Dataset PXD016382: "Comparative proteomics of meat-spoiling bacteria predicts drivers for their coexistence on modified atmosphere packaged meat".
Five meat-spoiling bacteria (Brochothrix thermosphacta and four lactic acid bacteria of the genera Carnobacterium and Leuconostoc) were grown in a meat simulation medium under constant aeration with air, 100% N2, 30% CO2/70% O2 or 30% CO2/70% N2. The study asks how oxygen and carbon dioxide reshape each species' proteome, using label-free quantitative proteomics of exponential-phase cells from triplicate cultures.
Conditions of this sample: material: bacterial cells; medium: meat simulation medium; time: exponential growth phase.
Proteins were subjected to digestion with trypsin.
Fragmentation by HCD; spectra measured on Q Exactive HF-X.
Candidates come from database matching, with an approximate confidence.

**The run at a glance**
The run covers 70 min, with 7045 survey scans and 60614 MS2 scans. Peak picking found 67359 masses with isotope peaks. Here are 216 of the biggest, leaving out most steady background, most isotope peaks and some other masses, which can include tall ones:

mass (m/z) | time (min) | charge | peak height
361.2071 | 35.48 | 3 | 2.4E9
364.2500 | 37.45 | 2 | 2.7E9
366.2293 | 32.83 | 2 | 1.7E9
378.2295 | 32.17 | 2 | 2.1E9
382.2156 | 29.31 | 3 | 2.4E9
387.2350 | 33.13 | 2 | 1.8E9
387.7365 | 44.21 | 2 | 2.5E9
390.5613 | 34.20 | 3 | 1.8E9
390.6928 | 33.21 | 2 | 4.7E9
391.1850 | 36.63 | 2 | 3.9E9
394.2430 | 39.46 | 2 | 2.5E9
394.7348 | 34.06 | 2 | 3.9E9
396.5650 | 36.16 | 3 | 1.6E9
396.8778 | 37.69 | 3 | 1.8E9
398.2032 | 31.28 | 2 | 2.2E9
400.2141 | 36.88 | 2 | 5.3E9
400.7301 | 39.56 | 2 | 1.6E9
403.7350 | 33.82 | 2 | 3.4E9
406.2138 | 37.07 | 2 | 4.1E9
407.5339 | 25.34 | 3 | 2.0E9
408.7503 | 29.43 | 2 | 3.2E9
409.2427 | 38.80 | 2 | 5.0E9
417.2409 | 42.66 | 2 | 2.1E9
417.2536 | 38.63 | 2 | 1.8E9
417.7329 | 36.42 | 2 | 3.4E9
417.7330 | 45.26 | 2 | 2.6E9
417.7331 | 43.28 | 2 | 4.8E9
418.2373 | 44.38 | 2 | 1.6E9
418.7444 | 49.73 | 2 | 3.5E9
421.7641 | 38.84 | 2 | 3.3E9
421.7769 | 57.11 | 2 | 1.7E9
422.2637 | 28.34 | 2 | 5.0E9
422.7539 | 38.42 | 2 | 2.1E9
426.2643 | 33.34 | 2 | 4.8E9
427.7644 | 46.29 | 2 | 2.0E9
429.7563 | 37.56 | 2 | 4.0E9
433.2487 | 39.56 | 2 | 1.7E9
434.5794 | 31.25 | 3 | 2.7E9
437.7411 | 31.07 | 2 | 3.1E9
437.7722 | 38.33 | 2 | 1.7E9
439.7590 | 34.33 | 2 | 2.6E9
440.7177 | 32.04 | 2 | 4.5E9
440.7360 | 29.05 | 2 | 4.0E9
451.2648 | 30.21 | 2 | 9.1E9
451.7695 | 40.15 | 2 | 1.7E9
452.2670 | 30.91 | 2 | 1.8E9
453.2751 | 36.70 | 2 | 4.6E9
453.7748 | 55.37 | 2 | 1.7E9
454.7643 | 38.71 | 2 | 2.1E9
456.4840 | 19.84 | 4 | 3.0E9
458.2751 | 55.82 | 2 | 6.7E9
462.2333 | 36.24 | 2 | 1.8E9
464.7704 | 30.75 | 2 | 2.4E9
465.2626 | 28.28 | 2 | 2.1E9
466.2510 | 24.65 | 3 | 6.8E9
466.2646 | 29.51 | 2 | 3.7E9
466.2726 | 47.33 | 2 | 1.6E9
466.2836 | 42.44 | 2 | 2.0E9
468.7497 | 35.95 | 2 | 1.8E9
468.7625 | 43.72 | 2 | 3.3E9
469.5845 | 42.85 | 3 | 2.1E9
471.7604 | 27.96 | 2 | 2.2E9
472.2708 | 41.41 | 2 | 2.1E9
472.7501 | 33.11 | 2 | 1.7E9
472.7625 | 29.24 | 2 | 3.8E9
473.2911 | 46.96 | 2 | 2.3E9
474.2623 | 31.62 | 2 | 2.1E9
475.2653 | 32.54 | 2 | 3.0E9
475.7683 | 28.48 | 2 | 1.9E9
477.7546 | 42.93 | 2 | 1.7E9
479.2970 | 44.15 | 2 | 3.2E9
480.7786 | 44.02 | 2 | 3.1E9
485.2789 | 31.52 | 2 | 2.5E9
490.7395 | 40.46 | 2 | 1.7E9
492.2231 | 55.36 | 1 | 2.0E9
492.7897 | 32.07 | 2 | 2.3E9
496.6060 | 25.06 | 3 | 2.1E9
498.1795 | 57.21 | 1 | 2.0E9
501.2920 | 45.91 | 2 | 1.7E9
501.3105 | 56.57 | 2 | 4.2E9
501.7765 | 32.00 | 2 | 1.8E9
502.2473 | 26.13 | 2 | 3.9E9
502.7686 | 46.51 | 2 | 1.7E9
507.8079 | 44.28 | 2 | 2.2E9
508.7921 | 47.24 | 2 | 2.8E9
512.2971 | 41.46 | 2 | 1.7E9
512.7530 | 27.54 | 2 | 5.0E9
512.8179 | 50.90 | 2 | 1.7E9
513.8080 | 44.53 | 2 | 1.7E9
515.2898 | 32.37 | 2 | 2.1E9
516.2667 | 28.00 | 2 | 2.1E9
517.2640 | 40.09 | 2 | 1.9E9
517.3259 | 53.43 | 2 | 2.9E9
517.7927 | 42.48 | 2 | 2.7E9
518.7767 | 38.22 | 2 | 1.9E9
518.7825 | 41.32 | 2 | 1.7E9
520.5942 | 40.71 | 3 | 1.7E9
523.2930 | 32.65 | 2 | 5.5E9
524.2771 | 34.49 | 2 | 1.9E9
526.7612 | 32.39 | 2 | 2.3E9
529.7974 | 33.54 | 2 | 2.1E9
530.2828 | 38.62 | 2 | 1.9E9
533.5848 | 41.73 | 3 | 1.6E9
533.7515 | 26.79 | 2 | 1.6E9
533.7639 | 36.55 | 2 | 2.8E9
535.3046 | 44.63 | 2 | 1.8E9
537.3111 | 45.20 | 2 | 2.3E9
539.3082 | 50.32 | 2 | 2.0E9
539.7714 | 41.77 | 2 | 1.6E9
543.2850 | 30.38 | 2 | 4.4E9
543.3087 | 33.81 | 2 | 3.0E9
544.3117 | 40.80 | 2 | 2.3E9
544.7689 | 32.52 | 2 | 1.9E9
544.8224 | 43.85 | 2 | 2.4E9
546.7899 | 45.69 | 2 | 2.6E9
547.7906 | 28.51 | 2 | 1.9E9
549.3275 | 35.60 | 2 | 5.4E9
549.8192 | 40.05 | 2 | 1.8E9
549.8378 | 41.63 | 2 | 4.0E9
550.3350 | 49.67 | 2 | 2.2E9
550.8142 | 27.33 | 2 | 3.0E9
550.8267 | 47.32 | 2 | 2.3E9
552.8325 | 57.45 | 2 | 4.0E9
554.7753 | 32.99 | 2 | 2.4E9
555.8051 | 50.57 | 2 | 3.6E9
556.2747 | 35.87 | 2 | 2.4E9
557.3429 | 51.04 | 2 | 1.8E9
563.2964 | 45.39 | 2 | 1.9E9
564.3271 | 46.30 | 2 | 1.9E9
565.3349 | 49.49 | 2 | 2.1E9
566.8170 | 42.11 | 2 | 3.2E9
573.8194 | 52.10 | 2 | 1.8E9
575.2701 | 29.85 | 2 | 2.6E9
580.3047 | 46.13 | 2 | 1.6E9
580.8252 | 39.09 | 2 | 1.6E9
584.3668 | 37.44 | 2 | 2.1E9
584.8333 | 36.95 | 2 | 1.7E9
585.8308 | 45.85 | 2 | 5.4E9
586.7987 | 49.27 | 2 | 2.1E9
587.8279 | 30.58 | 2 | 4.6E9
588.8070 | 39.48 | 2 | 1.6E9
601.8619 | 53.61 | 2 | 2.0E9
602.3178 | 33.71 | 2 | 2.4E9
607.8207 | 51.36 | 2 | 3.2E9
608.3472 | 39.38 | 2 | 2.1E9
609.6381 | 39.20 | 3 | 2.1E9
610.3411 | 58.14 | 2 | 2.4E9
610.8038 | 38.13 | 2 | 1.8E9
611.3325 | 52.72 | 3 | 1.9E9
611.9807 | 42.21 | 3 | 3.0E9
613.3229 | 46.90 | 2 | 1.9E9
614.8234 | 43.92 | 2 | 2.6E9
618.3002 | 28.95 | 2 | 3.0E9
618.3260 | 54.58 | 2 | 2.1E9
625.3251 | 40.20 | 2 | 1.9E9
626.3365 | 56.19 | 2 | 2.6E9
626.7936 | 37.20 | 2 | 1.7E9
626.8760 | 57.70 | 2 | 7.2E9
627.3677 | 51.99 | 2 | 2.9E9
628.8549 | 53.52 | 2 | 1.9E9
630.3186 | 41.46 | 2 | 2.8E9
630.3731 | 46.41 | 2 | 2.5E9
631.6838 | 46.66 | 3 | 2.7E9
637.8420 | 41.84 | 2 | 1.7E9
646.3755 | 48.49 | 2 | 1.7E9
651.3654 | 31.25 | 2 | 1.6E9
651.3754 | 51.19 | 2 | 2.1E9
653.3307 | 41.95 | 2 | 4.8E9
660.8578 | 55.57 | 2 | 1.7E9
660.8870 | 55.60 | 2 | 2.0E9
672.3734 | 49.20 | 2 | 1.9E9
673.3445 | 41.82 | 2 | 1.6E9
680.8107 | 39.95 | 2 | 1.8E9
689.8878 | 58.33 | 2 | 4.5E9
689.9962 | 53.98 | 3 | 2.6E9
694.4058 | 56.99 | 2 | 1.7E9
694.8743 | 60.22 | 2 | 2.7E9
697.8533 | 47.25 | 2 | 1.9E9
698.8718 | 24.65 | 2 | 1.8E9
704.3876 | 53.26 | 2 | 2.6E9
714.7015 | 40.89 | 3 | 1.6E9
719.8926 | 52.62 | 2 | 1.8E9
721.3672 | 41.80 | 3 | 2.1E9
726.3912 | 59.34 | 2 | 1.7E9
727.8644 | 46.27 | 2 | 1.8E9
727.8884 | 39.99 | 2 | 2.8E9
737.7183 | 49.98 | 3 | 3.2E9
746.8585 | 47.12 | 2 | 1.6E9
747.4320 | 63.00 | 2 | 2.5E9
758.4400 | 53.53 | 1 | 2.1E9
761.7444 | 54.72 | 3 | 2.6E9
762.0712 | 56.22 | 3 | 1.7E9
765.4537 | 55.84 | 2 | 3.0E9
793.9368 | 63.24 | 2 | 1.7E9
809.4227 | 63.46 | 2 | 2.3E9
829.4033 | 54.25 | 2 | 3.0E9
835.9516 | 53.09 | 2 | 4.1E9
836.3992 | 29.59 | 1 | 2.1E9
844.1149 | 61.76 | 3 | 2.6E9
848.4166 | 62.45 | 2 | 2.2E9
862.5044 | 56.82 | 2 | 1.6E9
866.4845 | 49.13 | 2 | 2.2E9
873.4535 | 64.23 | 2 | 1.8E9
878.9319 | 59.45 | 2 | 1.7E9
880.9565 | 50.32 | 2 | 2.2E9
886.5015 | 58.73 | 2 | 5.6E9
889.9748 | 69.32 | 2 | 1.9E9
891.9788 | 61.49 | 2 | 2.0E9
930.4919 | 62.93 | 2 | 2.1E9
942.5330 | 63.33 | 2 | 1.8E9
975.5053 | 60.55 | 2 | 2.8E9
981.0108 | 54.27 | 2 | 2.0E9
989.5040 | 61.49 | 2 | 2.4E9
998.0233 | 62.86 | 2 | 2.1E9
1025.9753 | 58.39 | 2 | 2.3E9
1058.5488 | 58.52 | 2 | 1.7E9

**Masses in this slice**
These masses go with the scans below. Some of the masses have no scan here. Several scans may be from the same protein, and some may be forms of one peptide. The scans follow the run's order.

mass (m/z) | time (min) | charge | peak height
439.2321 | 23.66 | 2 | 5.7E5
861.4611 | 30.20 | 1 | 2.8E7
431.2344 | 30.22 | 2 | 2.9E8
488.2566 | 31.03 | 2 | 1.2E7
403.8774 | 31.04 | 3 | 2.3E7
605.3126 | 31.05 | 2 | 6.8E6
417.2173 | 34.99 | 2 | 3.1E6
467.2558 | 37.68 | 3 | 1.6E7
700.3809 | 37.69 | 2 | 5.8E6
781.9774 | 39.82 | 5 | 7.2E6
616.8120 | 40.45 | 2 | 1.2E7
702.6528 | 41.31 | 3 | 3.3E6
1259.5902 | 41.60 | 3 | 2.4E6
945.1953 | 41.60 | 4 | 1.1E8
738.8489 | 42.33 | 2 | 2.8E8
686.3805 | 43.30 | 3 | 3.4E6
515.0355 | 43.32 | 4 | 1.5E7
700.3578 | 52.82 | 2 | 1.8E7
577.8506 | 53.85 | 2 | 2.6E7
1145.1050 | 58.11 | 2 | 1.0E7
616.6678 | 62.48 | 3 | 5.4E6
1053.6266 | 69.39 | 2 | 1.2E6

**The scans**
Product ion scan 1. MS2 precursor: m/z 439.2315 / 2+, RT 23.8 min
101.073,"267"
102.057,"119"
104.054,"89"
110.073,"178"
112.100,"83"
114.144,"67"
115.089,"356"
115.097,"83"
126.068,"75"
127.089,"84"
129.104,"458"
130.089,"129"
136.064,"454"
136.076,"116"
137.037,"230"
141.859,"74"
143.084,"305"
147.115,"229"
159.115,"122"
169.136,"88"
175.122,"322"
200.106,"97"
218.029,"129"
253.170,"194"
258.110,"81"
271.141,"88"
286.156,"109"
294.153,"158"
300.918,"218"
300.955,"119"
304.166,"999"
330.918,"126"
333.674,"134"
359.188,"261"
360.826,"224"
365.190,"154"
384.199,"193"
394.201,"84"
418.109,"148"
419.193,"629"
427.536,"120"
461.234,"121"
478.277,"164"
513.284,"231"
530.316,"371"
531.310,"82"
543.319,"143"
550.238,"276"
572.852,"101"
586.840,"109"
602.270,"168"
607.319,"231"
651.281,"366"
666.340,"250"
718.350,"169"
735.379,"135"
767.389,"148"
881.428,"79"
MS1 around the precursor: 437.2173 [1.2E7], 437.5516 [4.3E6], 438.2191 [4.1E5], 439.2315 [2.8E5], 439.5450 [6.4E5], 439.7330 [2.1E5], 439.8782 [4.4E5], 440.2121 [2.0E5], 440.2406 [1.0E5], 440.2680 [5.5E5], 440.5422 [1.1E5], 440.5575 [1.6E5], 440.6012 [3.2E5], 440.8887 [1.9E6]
Fragment assignments: y1 (147.115), y2 (294.153), y3 (365.190), y4 (478.277), y5 (607.319), y5++ (304.166), y6 (735.379), b2 (143.084), b3 (271.141), y1-H2O (129.104), y1-NH3 (130.089), y5-CH4SO (543.319), y6-NH3 (718.350), y6-H2O++ (359.188), a2 (115.089), imm. Q (101.073), imm. E (102.057), imm. M (104.054)
Leading candidate: AAQELAM(ox)K - almost certain, 99%

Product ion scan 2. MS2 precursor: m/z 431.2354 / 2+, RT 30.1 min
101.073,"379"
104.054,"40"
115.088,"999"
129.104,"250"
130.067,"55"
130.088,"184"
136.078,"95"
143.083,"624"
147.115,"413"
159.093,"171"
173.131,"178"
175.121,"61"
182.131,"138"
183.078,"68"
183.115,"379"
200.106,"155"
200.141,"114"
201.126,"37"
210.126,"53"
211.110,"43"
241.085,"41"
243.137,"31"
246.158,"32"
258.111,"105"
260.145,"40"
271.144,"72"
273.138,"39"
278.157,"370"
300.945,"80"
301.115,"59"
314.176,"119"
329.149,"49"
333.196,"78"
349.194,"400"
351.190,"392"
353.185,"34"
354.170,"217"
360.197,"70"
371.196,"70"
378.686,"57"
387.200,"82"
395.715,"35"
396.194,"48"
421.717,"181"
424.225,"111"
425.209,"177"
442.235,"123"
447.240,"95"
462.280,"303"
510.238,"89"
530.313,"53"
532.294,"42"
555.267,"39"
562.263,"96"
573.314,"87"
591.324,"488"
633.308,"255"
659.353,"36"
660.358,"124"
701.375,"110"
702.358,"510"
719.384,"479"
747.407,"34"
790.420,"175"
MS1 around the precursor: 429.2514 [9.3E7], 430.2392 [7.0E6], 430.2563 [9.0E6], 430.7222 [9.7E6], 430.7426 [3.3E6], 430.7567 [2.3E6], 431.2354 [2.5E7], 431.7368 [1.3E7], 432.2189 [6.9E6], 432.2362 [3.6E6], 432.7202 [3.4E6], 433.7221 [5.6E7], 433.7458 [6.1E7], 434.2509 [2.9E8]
Relative to scan 1, the neutral mass is about 15.99 Da lighter. Shared peaks include that scan's b2, b3 and y1. Moved by the same mass: that scan's y2 to 278.157, y3 to 349.194, y4 to 462.280, y5 to 591.324, y6 to 719.384.
Fragment assignments: y1 (147.115), y2 (278.157), y3 (349.194), y4 (462.280), y5 (591.324), y6 (719.384), y6++ (360.197), y7 (790.420), y7++ (395.715), b2 (143.083), b3 (271.144), y1-H2O (129.104), y1-NH3 (130.088), y2-H2O (260.145), y5-H2O (573.314), y6-H2O (701.375), y6-NH3 (702.358), y6-H2O++ (351.190), y7-NH3++ (387.200), a2 (115.088), internal AQ (200.106), internal EL (243.137), internal QE (258.111), internal ELA (314.176), internal AQE (329.149), internal QEL-H2O (353.185), internal QEL (371.196), internal AQEL (442.235), imm. Q (101.073), imm. M (104.054)
Leading candidate: AAQELAMK - almost certain, 99%

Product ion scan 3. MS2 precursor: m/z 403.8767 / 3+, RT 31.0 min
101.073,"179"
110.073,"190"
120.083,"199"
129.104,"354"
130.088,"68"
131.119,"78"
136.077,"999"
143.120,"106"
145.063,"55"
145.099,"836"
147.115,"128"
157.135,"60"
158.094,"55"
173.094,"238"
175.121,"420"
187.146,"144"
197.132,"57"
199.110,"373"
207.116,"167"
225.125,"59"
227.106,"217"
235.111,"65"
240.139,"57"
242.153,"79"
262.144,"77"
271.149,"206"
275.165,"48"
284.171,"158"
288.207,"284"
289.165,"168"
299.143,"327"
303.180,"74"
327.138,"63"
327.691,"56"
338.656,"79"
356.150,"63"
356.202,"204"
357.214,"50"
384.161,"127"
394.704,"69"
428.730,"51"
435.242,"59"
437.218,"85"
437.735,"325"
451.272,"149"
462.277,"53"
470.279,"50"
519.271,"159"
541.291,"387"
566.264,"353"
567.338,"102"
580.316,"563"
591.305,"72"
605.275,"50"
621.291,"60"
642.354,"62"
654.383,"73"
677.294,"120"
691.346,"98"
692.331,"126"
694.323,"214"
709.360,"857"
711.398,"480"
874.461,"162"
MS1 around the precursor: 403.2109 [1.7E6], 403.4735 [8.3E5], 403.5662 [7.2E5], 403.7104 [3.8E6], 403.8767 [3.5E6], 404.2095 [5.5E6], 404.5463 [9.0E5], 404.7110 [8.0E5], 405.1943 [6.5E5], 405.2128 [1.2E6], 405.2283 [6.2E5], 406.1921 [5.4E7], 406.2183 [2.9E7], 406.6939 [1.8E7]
Fragment assignments: y1 (175.121), y2 (303.180), y4 (541.291), y4++ (271.149), y5 (654.383), y5++ (327.691), y6 (711.398), y6++ (356.202), y7 (874.461), y7++ (437.735), y8++ (519.271), b2 (173.094), y1-NH3 (158.094), y4-H2O++ (262.144), y7-H2O++ (428.730), a2 (145.099), internal AY-CO (207.116), internal AY (235.111), internal YY-CO (299.143), internal YY (327.138), internal YYG (384.161), imm. Q (101.073), imm. H (110.073), imm. Y (136.077)
Leading candidate: TAYYGIHTQR - almost certain, 99%

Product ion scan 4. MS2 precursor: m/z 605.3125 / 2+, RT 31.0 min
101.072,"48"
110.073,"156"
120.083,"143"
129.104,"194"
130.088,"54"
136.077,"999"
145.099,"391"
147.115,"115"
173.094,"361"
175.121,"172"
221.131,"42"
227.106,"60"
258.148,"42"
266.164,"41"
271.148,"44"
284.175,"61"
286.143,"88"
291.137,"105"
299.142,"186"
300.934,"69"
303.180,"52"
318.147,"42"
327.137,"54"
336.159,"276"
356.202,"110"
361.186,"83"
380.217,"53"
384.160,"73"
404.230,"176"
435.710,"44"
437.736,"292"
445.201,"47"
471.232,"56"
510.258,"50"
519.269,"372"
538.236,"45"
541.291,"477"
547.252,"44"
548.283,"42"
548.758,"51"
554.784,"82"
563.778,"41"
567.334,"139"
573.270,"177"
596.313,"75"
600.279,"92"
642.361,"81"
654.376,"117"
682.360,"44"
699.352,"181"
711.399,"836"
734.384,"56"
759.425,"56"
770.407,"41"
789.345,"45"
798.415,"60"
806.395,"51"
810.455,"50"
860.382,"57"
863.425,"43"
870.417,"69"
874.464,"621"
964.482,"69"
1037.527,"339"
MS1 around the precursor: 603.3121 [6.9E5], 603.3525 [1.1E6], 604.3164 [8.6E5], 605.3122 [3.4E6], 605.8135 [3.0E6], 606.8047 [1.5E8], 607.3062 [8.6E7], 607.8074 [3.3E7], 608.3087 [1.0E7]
Same neutral mass as scan 3, in a different charge state and at about the same time. Shared peaks include scan 3's y2, y4, y5, y6, y6++, y7, y7++ and y8++.
Fragment assignments: y1 (175.121), y2 (303.180), y3 (404.230), y4 (541.291), y5 (654.376), y6 (711.399), y6++ (356.202), y7 (874.464), y7++ (437.736), y8 (1037.527), y8++ (519.269), y9++ (554.784), b2 (173.094), b3 (336.159), b7 (806.395), y8-H2O++ (510.258), b3-H2O (318.147), b5-H2O (538.236), a2 (145.099), internal YY-CO (299.142), internal YY (327.137), internal YYG (384.160), imm. Q (101.072), imm. H (110.073), imm. Y (136.077)
Leading candidate: TAYYGIHTQR - almost certain, 99%

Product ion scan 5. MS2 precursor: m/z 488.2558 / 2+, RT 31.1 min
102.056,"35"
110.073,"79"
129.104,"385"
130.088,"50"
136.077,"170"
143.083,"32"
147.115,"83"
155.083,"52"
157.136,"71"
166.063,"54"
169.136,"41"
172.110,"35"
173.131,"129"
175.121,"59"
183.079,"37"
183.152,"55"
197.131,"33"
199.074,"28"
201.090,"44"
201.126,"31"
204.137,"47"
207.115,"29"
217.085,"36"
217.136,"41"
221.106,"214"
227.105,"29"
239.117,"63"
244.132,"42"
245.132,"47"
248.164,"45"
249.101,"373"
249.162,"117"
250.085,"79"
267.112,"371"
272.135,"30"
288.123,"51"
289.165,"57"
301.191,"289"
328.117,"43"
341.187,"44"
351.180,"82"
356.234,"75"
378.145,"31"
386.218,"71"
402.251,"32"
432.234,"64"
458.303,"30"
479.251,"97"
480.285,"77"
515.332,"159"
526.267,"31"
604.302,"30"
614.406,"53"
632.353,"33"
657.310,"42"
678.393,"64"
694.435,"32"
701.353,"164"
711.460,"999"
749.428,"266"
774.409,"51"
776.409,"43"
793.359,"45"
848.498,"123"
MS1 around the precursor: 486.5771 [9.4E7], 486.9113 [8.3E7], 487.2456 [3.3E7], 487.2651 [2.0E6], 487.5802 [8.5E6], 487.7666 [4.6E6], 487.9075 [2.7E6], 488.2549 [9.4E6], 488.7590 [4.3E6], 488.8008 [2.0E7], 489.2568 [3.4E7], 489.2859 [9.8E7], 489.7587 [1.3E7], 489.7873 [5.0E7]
Fragment assignments: y1 (147.115), y2 (204.137), y3 (301.191), y4 (432.234), y6 (632.353), y8 (776.409), y1-H2O (129.104), y1-NH3 (130.088), b2-NH3 (183.079), b3-H2O (239.117), b6-H2O (526.267), b7-H2O (657.310), a2 (172.110), prec-H2O++ (479.251)
Leading candidate: QAGSSIMPGK - almost certain, 99%

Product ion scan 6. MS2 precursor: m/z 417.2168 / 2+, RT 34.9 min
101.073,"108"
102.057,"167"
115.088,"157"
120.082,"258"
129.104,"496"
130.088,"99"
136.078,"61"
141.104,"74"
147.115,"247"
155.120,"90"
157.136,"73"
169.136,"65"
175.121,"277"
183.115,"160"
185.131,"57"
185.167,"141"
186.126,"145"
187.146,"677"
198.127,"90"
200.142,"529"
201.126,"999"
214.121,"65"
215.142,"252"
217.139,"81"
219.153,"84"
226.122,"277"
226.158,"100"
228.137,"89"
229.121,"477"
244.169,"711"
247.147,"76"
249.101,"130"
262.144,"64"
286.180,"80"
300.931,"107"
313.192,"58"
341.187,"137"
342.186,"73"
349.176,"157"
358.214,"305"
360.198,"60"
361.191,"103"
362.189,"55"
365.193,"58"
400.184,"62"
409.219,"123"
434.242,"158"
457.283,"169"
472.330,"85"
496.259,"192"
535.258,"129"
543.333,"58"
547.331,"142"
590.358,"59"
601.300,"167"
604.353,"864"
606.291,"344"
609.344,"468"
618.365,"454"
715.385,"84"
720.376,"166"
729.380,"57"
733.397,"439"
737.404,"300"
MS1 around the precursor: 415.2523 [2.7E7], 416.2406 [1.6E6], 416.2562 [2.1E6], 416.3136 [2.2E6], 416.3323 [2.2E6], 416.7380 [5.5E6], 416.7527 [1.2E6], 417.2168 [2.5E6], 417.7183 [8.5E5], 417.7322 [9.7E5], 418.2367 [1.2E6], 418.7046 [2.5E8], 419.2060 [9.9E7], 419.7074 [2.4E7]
Fragment assignments: y1 (147.115), y2 (262.144), y3 (349.176), y4 (535.258), y5 (606.291), y6++ (360.198), b2 (228.137), y1-H2O (129.104), y1-NH3 (130.088), a2 (200.142)
Leading candidate: NIAWSDK - highly likely, 90%
Likely also present: VEFVNPK (2+), giving b2 (229.121), y2 (244.169), y3 (358.214), y4 (457.283), y5 (604.353), y6 (733.397)

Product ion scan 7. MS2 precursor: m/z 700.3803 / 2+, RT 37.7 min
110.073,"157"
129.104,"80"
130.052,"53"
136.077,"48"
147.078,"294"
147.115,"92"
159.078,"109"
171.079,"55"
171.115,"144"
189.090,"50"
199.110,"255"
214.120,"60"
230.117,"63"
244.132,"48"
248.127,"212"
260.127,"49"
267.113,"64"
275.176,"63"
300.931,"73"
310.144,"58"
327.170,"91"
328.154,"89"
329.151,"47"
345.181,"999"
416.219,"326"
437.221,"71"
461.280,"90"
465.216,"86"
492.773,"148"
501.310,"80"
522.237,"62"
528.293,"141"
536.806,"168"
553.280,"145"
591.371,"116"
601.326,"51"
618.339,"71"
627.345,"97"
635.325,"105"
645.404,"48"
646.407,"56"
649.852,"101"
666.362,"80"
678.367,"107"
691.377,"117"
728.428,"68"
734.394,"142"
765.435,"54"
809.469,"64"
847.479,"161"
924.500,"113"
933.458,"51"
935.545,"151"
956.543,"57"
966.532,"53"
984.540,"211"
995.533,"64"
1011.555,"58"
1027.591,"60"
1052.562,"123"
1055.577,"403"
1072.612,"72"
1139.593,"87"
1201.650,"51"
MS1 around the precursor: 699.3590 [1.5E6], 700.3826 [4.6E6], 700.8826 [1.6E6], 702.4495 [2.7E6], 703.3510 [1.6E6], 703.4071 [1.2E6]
Fragment assignments: y1 (147.078), y2 (248.127), y3 (345.181), y4 (416.219), y5 (553.280), y6 (666.362), y7 (765.435), y9 (935.545), y10 (1072.612), y10++ (536.806), y11 (1201.650), y11++ (601.326), y12++ (649.852), b2 (199.110), b3 (328.154), b4 (465.216), b5 (522.237), b6 (635.325), b7 (734.394), b8 (847.479), b9 (984.540), b9++ (492.773), b10 (1055.577), b10++ (528.293), b12++ (627.345), y1-NH3 (130.052), y2-H2O (230.117), y3-H2O (327.170), b3-H2O (310.144), b9-H2O (966.532), b12-H2O++ (618.339), a2 (171.115), a4 (437.221), a9 (956.543), prec-H2O++ (691.377), internal EH (267.113), imm. H (110.073)
Leading candidate: TPEHGLVLHAPTQ - almost certain, 99%

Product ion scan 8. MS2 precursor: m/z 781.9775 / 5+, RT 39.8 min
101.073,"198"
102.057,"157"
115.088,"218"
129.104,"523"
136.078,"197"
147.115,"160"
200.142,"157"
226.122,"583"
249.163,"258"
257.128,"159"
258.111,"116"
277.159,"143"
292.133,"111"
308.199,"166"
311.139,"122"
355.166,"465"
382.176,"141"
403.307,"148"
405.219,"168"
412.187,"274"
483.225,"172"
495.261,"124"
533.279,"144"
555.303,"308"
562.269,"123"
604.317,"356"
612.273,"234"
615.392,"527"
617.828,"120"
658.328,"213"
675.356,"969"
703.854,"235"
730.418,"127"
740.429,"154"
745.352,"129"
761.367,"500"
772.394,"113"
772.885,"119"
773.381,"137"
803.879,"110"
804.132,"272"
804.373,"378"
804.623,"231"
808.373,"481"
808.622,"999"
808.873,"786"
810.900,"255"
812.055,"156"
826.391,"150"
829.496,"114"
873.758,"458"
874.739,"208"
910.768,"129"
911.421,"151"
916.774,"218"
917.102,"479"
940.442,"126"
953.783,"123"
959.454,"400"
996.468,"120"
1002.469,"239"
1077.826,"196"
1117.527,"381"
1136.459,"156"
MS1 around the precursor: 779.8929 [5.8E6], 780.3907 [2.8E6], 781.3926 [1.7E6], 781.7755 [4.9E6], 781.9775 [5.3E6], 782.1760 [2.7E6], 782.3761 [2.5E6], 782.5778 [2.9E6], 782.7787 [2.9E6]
Fragment assignments: y1 (147.115), y3 (403.307), y5 (615.392), y5++ (308.199), y6 (730.418), y7 (829.496), y10++ (617.828), y12++ (703.854), y13++ (761.367), y14++ (810.900), y20++ (1117.527), y20+++ (745.352), y24+++ (873.758), y25+++ (916.774), y26+++ (940.442), y27+++ (959.454), y28+++ (1002.469), b2 (277.159), b3 (405.219), b4 (533.279), b5 (604.317), b6 (675.356), y1-H2O (129.104), b6-NH3 (658.328), a2 (249.163), internal EGA (258.111), internal PQE (355.166), internal PQEG (412.187), internal PQEGA (483.225), internal PQEGAE (612.273), imm. Q (101.073), imm. E (102.057), imm. Y (136.078), y25+++ M+1 (917.102)
Leading candidate: LYQQAAPQEGAEGEAKPADDNTVDGDFEEVDPDKKK as its M+1 isotope - almost certain, 98%

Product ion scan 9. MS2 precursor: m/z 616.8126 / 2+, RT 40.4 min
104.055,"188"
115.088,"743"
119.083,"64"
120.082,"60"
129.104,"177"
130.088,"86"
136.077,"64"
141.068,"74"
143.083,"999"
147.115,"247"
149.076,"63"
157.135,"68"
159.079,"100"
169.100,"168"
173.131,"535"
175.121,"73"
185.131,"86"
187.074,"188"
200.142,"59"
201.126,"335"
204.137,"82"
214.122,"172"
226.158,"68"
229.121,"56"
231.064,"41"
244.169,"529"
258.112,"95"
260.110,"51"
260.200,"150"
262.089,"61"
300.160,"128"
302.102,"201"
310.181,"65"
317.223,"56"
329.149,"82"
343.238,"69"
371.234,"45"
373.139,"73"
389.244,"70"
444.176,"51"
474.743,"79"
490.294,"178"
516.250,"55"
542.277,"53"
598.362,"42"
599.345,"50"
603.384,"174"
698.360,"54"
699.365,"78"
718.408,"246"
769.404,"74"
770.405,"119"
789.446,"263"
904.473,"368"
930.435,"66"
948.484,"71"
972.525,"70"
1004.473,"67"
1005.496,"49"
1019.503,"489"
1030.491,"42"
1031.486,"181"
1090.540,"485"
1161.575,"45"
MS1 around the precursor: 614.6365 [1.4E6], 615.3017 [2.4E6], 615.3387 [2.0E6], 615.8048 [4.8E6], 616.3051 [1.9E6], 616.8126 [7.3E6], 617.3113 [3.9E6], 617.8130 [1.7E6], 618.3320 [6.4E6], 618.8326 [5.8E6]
Fragment assignments: y1 (147.115), y2 (260.200), y3 (389.244), y4 (490.294), y5 (603.384), y6 (718.408), y7 (789.446), y8 (904.473), y9 (1019.503), y10 (1090.540), y11 (1161.575), b2 (143.083), b3 (214.122), b4 (329.149), b5 (444.176), y1-H2O (129.104), y1-NH3 (130.088), y3-H2O (371.234), a2 (115.088), internal AD-CO (159.079), internal AD (187.074), internal DL-CO (201.126), internal DL (229.121), internal DD (231.064), internal AAD (258.112), internal ADL (300.160), internal ADD (302.102), internal AADD (373.139)
Leading candidate: AAADDADLTELK - almost certain, 99%

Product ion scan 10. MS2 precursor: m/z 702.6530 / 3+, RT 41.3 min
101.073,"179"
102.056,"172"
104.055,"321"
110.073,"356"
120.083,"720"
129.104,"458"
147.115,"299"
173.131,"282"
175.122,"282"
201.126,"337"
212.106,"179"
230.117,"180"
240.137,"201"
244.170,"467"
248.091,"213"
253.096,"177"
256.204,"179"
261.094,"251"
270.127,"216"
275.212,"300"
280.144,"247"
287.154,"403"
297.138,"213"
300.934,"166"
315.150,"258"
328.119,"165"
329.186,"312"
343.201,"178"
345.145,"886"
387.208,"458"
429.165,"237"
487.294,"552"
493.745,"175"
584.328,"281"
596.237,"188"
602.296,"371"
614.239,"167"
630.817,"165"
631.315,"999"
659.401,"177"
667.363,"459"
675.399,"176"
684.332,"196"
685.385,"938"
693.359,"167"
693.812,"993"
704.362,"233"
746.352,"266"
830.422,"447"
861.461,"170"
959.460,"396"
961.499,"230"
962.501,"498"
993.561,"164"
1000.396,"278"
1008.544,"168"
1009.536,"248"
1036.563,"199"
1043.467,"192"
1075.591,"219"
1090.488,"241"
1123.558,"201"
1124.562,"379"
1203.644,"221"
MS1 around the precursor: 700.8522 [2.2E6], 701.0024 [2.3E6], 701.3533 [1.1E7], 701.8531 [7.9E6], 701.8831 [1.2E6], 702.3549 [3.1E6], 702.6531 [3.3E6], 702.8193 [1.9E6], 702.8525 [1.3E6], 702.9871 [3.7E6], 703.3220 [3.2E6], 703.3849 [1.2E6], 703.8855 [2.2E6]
Fragment assignments: y1 (147.115), y2 (275.212), y4 (487.294), y7 (830.422), y8 (959.460), b6 (614.239), b10 (1000.396), y1-H2O (129.104), y10-H2O++ (602.296), b6-H2O (596.237), imm. E (102.056), imm. F (120.083)
Leading candidate: PADDNTVDGDFEEVDPDKK - highly likely, 85%

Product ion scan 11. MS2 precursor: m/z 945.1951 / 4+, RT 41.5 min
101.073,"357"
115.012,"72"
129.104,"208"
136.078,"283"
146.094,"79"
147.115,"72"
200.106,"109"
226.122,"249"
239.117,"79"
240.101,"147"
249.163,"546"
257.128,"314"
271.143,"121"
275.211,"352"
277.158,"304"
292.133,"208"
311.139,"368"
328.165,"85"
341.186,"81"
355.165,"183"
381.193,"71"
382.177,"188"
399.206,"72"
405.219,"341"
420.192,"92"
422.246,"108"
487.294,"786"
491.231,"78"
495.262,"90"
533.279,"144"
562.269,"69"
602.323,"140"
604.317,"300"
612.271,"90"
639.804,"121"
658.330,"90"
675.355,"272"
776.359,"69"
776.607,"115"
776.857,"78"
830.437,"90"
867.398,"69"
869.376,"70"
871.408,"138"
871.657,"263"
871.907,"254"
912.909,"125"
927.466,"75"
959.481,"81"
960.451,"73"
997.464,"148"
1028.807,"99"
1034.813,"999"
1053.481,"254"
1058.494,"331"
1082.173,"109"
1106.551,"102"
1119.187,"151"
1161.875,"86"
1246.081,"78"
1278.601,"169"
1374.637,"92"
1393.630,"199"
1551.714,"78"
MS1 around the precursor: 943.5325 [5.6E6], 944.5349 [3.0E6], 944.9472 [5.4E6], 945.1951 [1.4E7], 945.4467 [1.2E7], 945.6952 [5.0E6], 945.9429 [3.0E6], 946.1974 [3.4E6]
Fragment assignments: y1 (147.115), y2 (275.211), y4 (487.294), y5 (602.323), y7 (830.437), y8 (959.481), y9 (1106.551), y11 (1278.601), y11++ (639.804), y12 (1393.630), y19++ (1053.481), y23++ (1246.081), y26++ (1374.637), y29++ (1551.714), y29+++ (1034.813), y30+++ (1058.494), y31+++ (1082.173), b2 (277.158), b3 (405.219), b4 (533.279), b5 (604.317), b6 (675.355), y1-H2O (129.104), b6-NH3 (658.330), a2 (249.163), internal QA (200.106), internal PQ (226.122), internal QQ (257.128), internal QAA (271.143), internal YQ (292.133), internal QQA (328.165), internal PDK (341.186), internal PQE (355.165), internal QQAA (399.206), internal YQQ (420.192), internal YQQA (491.231), internal PQEGAE (612.271), imm. Q (101.073), imm. Y (136.078)
Leading candidate: LYQQAAPQEGAEGEAKPADDNTVDGDFEEVDPDKK as its M+1 isotope - almost certain, 98%

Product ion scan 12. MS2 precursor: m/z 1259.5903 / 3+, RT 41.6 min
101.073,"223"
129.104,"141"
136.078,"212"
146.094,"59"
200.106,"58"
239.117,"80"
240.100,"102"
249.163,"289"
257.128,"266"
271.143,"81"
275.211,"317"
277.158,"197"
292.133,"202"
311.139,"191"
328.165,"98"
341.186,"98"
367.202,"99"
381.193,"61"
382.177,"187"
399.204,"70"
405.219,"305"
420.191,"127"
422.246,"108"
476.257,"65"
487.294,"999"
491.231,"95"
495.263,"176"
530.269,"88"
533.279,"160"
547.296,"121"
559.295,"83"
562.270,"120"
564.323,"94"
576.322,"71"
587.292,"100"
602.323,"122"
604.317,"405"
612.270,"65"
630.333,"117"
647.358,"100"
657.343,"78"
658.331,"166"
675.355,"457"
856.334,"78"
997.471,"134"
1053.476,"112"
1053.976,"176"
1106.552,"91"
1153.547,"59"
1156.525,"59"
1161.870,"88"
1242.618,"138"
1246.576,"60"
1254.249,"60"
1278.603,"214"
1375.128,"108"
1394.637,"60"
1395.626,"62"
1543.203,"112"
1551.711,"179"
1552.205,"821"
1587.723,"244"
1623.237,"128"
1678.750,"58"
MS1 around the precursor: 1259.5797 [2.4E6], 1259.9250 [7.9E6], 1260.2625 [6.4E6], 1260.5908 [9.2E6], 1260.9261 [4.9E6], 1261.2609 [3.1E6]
Fragment assignments: y2 (275.211), y4 (487.294), y5 (602.323), y9 (1106.552), y11 (1278.603), y19++ (1053.476), y29++ (1551.711), b2 (277.158), b3 (405.219), b4 (533.279), b5 (604.317), b6 (675.355), y1-H2O (129.104), y29-NH3++ (1543.203), b5-NH3 (587.292), b6-H2O (657.343), b6-NH3 (658.331), a2 (249.163), a5 (576.322), a6 (647.358), internal QA (200.106), internal QQ (257.128), internal QAA (271.143), internal YQ (292.133), internal QQA (328.165), internal PDK (341.186), internal QQAA (399.204), internal YQQ (420.191), internal YQQA (491.231), internal PQEGAE (612.270), imm. Q (101.073), imm. Y (136.078), y19++ M+1 (1053.976)
Leading candidate: LYQQAAPQEGAEGEAKPADDNTVDGDFEEVDPDKK - highly likely, 90%

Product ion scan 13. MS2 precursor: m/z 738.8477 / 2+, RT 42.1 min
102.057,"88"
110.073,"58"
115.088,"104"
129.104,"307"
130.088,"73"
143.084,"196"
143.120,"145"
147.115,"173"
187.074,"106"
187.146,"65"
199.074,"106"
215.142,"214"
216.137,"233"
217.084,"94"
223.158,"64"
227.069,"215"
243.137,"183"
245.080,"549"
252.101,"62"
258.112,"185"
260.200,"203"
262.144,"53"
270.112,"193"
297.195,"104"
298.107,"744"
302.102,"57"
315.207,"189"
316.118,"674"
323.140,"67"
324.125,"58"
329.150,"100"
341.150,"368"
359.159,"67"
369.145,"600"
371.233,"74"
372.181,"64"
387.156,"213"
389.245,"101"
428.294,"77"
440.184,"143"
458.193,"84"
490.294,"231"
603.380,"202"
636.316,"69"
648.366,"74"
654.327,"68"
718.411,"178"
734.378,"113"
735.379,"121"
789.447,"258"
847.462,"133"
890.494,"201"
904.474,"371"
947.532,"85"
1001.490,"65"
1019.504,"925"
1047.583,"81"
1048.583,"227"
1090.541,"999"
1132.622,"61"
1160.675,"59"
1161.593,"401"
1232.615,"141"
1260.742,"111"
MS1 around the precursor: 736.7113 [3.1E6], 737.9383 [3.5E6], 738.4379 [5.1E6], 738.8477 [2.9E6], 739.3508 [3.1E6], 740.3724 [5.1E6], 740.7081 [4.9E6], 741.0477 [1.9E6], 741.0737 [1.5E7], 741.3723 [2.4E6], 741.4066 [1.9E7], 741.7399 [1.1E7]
Compared with scan 9, the neutral mass is about 244.07 Da heavier. The peaks in common include that scan's y3, y4, y5, y6, y7, y8, y9 and y10. Shifted by that mass: that scan's b2 to 387.156 (b4 here), b3 to 458.193 (b5 here).
Fragment assignments: y1 (147.115), y2 (260.200), y3 (389.245), y4 (490.294), y5 (603.380), y6 (718.411), y7 (789.447), y8 (904.474), y9 (1019.504), y10 (1090.541), y12 (1232.615), b2 (245.080), b3 (316.118), b4 (387.156), b5 (458.193), y1-H2O (129.104), y1-NH3 (130.088), y3-H2O (371.233), y9-H2O (1001.490), b2-H2O (227.069), b3-H2O (298.107), b4-H2O (369.145), b5-H2O (440.184), a1 (102.057), a2 (217.084), a4 (359.159), internal AA-CO (115.088), internal AA (143.084), internal DA (187.074), internal LT-CO (187.146), internal LT (215.142), internal EL (243.137), internal DAA (258.112), internal ADD (302.102), internal DAAA (329.150)
Leading candidate: EDAAADDADLTELK - almost certain, 99%

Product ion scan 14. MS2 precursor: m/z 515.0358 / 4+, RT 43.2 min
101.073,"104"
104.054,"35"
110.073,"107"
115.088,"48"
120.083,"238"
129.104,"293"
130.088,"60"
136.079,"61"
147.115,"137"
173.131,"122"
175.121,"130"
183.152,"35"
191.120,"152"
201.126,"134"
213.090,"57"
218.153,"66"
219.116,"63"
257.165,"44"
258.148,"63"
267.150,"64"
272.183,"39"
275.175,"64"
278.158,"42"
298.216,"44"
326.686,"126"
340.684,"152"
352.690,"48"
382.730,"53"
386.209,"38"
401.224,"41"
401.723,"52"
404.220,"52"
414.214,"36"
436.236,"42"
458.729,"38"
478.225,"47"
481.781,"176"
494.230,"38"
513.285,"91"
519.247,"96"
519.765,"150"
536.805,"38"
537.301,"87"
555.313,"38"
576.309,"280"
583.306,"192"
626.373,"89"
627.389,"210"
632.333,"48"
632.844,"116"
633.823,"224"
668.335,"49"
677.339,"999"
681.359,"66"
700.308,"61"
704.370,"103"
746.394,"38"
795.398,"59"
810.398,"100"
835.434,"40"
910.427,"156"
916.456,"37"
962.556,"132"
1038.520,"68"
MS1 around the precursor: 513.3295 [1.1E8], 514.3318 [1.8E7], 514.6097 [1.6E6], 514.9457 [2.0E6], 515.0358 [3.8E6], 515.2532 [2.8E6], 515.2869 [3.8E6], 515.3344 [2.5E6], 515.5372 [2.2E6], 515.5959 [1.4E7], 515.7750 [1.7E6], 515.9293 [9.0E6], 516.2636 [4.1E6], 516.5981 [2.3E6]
Fragment assignments: y1 (175.121), y5 (627.389), y6++ (382.730), y8 (962.556), y8++ (481.781), y11++ (632.844), b4 (436.236), b5 (583.306), b6++ (340.684), y9-H2O++ (536.805), y9-NH3++ (537.301), a5 (555.313), imm. Q (101.073), imm. H (110.073), imm. F (120.083)
Leading candidate: ALHNFPISSQPTHPELIR - highly likely, 90%

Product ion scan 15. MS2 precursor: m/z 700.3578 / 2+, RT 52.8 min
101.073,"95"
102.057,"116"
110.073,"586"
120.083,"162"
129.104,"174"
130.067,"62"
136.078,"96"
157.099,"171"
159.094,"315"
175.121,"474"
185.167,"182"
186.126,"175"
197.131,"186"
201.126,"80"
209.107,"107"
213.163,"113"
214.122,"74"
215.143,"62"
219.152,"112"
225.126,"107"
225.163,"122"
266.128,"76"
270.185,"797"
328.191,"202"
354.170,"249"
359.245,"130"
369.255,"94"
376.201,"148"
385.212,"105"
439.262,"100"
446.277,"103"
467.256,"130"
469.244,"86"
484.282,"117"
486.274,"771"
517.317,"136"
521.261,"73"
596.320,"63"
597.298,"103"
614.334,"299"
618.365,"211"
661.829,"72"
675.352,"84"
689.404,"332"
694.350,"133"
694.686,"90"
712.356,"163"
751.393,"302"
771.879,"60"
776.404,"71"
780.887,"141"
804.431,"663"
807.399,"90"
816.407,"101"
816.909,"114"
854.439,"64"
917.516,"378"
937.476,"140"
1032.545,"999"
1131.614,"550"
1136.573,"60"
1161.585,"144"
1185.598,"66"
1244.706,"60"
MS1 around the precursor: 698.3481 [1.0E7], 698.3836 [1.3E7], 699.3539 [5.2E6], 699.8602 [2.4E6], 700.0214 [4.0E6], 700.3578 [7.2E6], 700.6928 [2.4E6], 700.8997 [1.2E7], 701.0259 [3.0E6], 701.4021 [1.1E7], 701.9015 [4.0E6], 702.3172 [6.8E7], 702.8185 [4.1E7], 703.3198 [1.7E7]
Fragment assignments: none
Leading candidate: none found

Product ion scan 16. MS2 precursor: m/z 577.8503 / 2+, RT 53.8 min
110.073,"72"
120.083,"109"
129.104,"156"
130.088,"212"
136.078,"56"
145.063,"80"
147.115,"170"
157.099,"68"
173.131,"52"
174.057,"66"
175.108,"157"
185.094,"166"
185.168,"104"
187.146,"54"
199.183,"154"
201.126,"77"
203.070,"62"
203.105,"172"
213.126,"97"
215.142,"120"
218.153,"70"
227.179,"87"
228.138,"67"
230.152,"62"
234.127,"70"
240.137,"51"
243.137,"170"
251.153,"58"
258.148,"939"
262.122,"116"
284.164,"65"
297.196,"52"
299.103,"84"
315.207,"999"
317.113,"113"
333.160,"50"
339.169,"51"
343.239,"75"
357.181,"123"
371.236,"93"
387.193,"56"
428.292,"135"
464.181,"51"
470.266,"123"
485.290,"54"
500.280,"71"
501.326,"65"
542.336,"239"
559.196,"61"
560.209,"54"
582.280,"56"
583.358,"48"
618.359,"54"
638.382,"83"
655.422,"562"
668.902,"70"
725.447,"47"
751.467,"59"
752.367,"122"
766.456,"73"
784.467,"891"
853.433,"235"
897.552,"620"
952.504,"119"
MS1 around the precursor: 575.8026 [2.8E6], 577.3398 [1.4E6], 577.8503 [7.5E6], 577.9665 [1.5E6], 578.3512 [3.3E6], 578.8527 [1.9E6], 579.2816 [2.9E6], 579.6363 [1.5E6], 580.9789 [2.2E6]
Fragment assignments: y1 (147.115), y2 (218.153), y3 (315.207), y4 (428.292), y5 (542.336), y6 (655.422), y7 (784.467), y8 (897.552), b2 (145.063), b3 (258.148), b4 (371.236), b5 (500.280), y1-H2O (129.104), y1-NH3 (130.088), y2-NH3 (201.126), y3-H2O (297.196), y7-H2O (766.456), b3-H2O (240.137), a3 (230.152), a4 (343.239), internal LL-CO (199.183), internal LE-CO (215.142), internal LL (227.179), internal IN (228.138), internal LE (243.137), internal EIN-H2O (339.169), internal EIN (357.181), internal LEIN (470.266)
Leading candidate: SGLLEINLPAK - almost certain, 99%

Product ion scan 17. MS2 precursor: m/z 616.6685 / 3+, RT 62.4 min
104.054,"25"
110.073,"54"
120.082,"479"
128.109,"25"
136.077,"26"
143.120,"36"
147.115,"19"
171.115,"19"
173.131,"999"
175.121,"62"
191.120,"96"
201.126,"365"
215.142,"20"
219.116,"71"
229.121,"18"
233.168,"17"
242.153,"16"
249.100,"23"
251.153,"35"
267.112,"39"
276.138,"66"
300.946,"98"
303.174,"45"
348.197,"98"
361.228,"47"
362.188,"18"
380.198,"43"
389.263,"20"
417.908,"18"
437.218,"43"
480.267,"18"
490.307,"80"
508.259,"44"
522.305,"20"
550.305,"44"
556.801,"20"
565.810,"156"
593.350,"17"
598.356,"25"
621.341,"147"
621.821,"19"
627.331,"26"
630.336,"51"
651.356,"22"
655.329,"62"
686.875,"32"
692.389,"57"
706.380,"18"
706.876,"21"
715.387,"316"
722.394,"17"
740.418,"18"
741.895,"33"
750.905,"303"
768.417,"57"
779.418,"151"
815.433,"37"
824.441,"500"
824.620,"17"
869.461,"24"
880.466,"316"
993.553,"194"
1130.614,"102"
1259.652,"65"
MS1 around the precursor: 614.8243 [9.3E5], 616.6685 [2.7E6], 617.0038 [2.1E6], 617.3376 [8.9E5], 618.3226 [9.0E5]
Fragment assignments: y1 (175.121), y4 (490.307), y6 (692.389), y7 (779.418), y8 (880.466), y9 (993.553), y10 (1130.614), y10++ (565.810), y11 (1259.652), y11++ (630.336), y12++ (686.875), y13++ (715.387), y14++ (750.905), y15++ (824.441), b2 (201.126), b3 (348.197), y10-H2O++ (556.801), y11-NH3++ (621.821), y13-H2O++ (706.380), y13-NH3++ (706.876), y14-H2O++ (741.895), y15-H2O++ (815.433), a2 (173.131), internal GI-CO (143.120), internal GI (171.115), internal FA-CO (191.120), internal LT (215.142), internal FA (219.116), internal AGI (242.153), internal EH-H2O (249.100), internal HL (251.153), internal EH (267.112), internal FAG (276.138), internal IEH-H2O (362.188), internal IEH (380.198), internal GIEH (437.218), imm. M (104.054), imm. H (110.073), imm. F (120.082)
Leading candidate: SLFAGIEHLTSAMTTLR - almost certain, 99%

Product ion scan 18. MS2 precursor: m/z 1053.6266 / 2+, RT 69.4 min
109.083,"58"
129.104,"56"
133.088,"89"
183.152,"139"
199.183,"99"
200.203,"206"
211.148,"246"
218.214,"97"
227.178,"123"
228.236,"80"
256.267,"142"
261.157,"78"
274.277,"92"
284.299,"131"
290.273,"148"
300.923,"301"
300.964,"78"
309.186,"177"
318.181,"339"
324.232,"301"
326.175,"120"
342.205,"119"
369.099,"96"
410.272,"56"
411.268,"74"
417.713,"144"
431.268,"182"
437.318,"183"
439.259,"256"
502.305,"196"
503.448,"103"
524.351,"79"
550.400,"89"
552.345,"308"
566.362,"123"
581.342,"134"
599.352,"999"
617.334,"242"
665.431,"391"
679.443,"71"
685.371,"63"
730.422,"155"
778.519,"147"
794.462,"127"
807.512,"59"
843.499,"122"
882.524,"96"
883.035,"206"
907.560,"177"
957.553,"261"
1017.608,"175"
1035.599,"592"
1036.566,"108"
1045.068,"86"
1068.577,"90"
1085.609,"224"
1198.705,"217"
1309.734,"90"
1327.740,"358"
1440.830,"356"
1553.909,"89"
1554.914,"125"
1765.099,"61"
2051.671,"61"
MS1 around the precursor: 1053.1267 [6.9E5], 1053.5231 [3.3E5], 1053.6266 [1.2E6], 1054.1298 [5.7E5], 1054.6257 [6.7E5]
Fragment assignments: y2 (261.157), y3 (318.181), y4 (431.268), y5 (502.305), y6 (617.334), y7 (730.422), y8 (843.499), y9 (957.553), y10 (1085.609), y11 (1198.705), y12 (1327.740), y13 (1440.830), y14 (1553.909), y16++ (882.524), b2 (227.178), b3 (342.205), b4 (439.259), b5 (552.345), b6 (665.431), b7 (778.519), b8 (907.560), y1-H2O (129.104), y10-NH3 (1068.577), y12-H2O (1309.734), a2 (199.183), a4 (411.268), a5 (524.351), internal PL-CO (183.152), internal PL (211.148), internal PLL (324.232), internal LDP (326.175), internal PLLL (437.318), internal PLLLE (566.362), internal PLLLEL (679.443), y14 M+1 (1554.914)
Leading candidate: LLDPLLLELQNLIDALGNK as its M+1 isotope - almost certain, 99%

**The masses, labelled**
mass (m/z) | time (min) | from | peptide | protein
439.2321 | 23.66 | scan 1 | AAQELAM(ox)K | dnaK
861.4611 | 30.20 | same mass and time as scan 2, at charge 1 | AAQELAMK | dnaK
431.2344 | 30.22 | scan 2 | AAQELAMK | dnaK
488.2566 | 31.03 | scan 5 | QAGSSIMPGK | Aspartate ammonia-lyase (A0A9Q3XS65)
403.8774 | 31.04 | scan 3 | TAYYGIHTQR | Aspartate ammonia-lyase (A0A9Q3XS65)
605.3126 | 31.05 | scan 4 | TAYYGIHTQR | Aspartate ammonia-lyase (A0A9Q3XS65)
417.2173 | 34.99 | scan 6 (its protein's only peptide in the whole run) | NIAWSDK | FIG028593: membrane protein (A0A9Q3SVP5) (rests on one peptide)
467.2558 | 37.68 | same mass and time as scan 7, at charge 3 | TPEHGLVLHAPTQ | Aspartate ammonia-lyase (A0A9Q3XS65)
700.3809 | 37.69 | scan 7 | TPEHGLVLHAPTQ | Aspartate ammonia-lyase (A0A9Q3XS65)
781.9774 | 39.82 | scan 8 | LYQQAAPQEGAEGEAKPADDNTVDGDFEEVDPDKKK as its M+1 isotope | dnaK
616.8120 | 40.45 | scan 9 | AAADDADLTELK | dnaK
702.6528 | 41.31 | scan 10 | PADDNTVDGDFEEVDPDKK | dnaK
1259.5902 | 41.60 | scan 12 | LYQQAAPQEGAEGEAKPADDNTVDGDFEEVDPDKK | dnaK
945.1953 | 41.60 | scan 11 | LYQQAAPQEGAEGEAKPADDNTVDGDFEEVDPDKK as its M+1 isotope | dnaK
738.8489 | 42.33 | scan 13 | EDAAADDADLTELK | dnaK
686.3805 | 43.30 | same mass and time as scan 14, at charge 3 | ALHNFPISSQPTHPELIR | Aspartate ammonia-lyase (A0A9Q3XS65)
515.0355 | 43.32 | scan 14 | ALHNFPISSQPTHPELIR | Aspartate ammonia-lyase (A0A9Q3XS65)
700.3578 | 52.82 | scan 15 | unlabelled | -
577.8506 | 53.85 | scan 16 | SGLLEINLPAK | Aspartate ammonia-lyase (A0A9Q3XS65)
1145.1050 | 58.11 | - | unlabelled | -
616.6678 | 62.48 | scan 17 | SLFAGIEHLTSAMTTLR | Aspartate ammonia-lyase (A0A9Q3XS65)
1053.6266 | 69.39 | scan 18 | LLDPLLLELQNLIDALGNK as its M+1 isotope | Aspartate ammonia-lyase (A0A9Q3XS65)

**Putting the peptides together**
- Scans 1, 2, 8, 9, 10, 11, 12 and 13: 6 peptides of Chaperone protein DnaK (dnaK, A0A9Q3XUY8). These scans cover residues 548-561 and 570-613 of its 614 residues.
- Scans 3, 4, 5, 7, 14, 16, 17 and 18: 7 peptides of Aspartate ammonia-lyase (C122C_1605, A0A9Q3XS65). These scans cover residues 16-43, 153-171, 301-321, 365-381 and 462-474 of its 474 residues.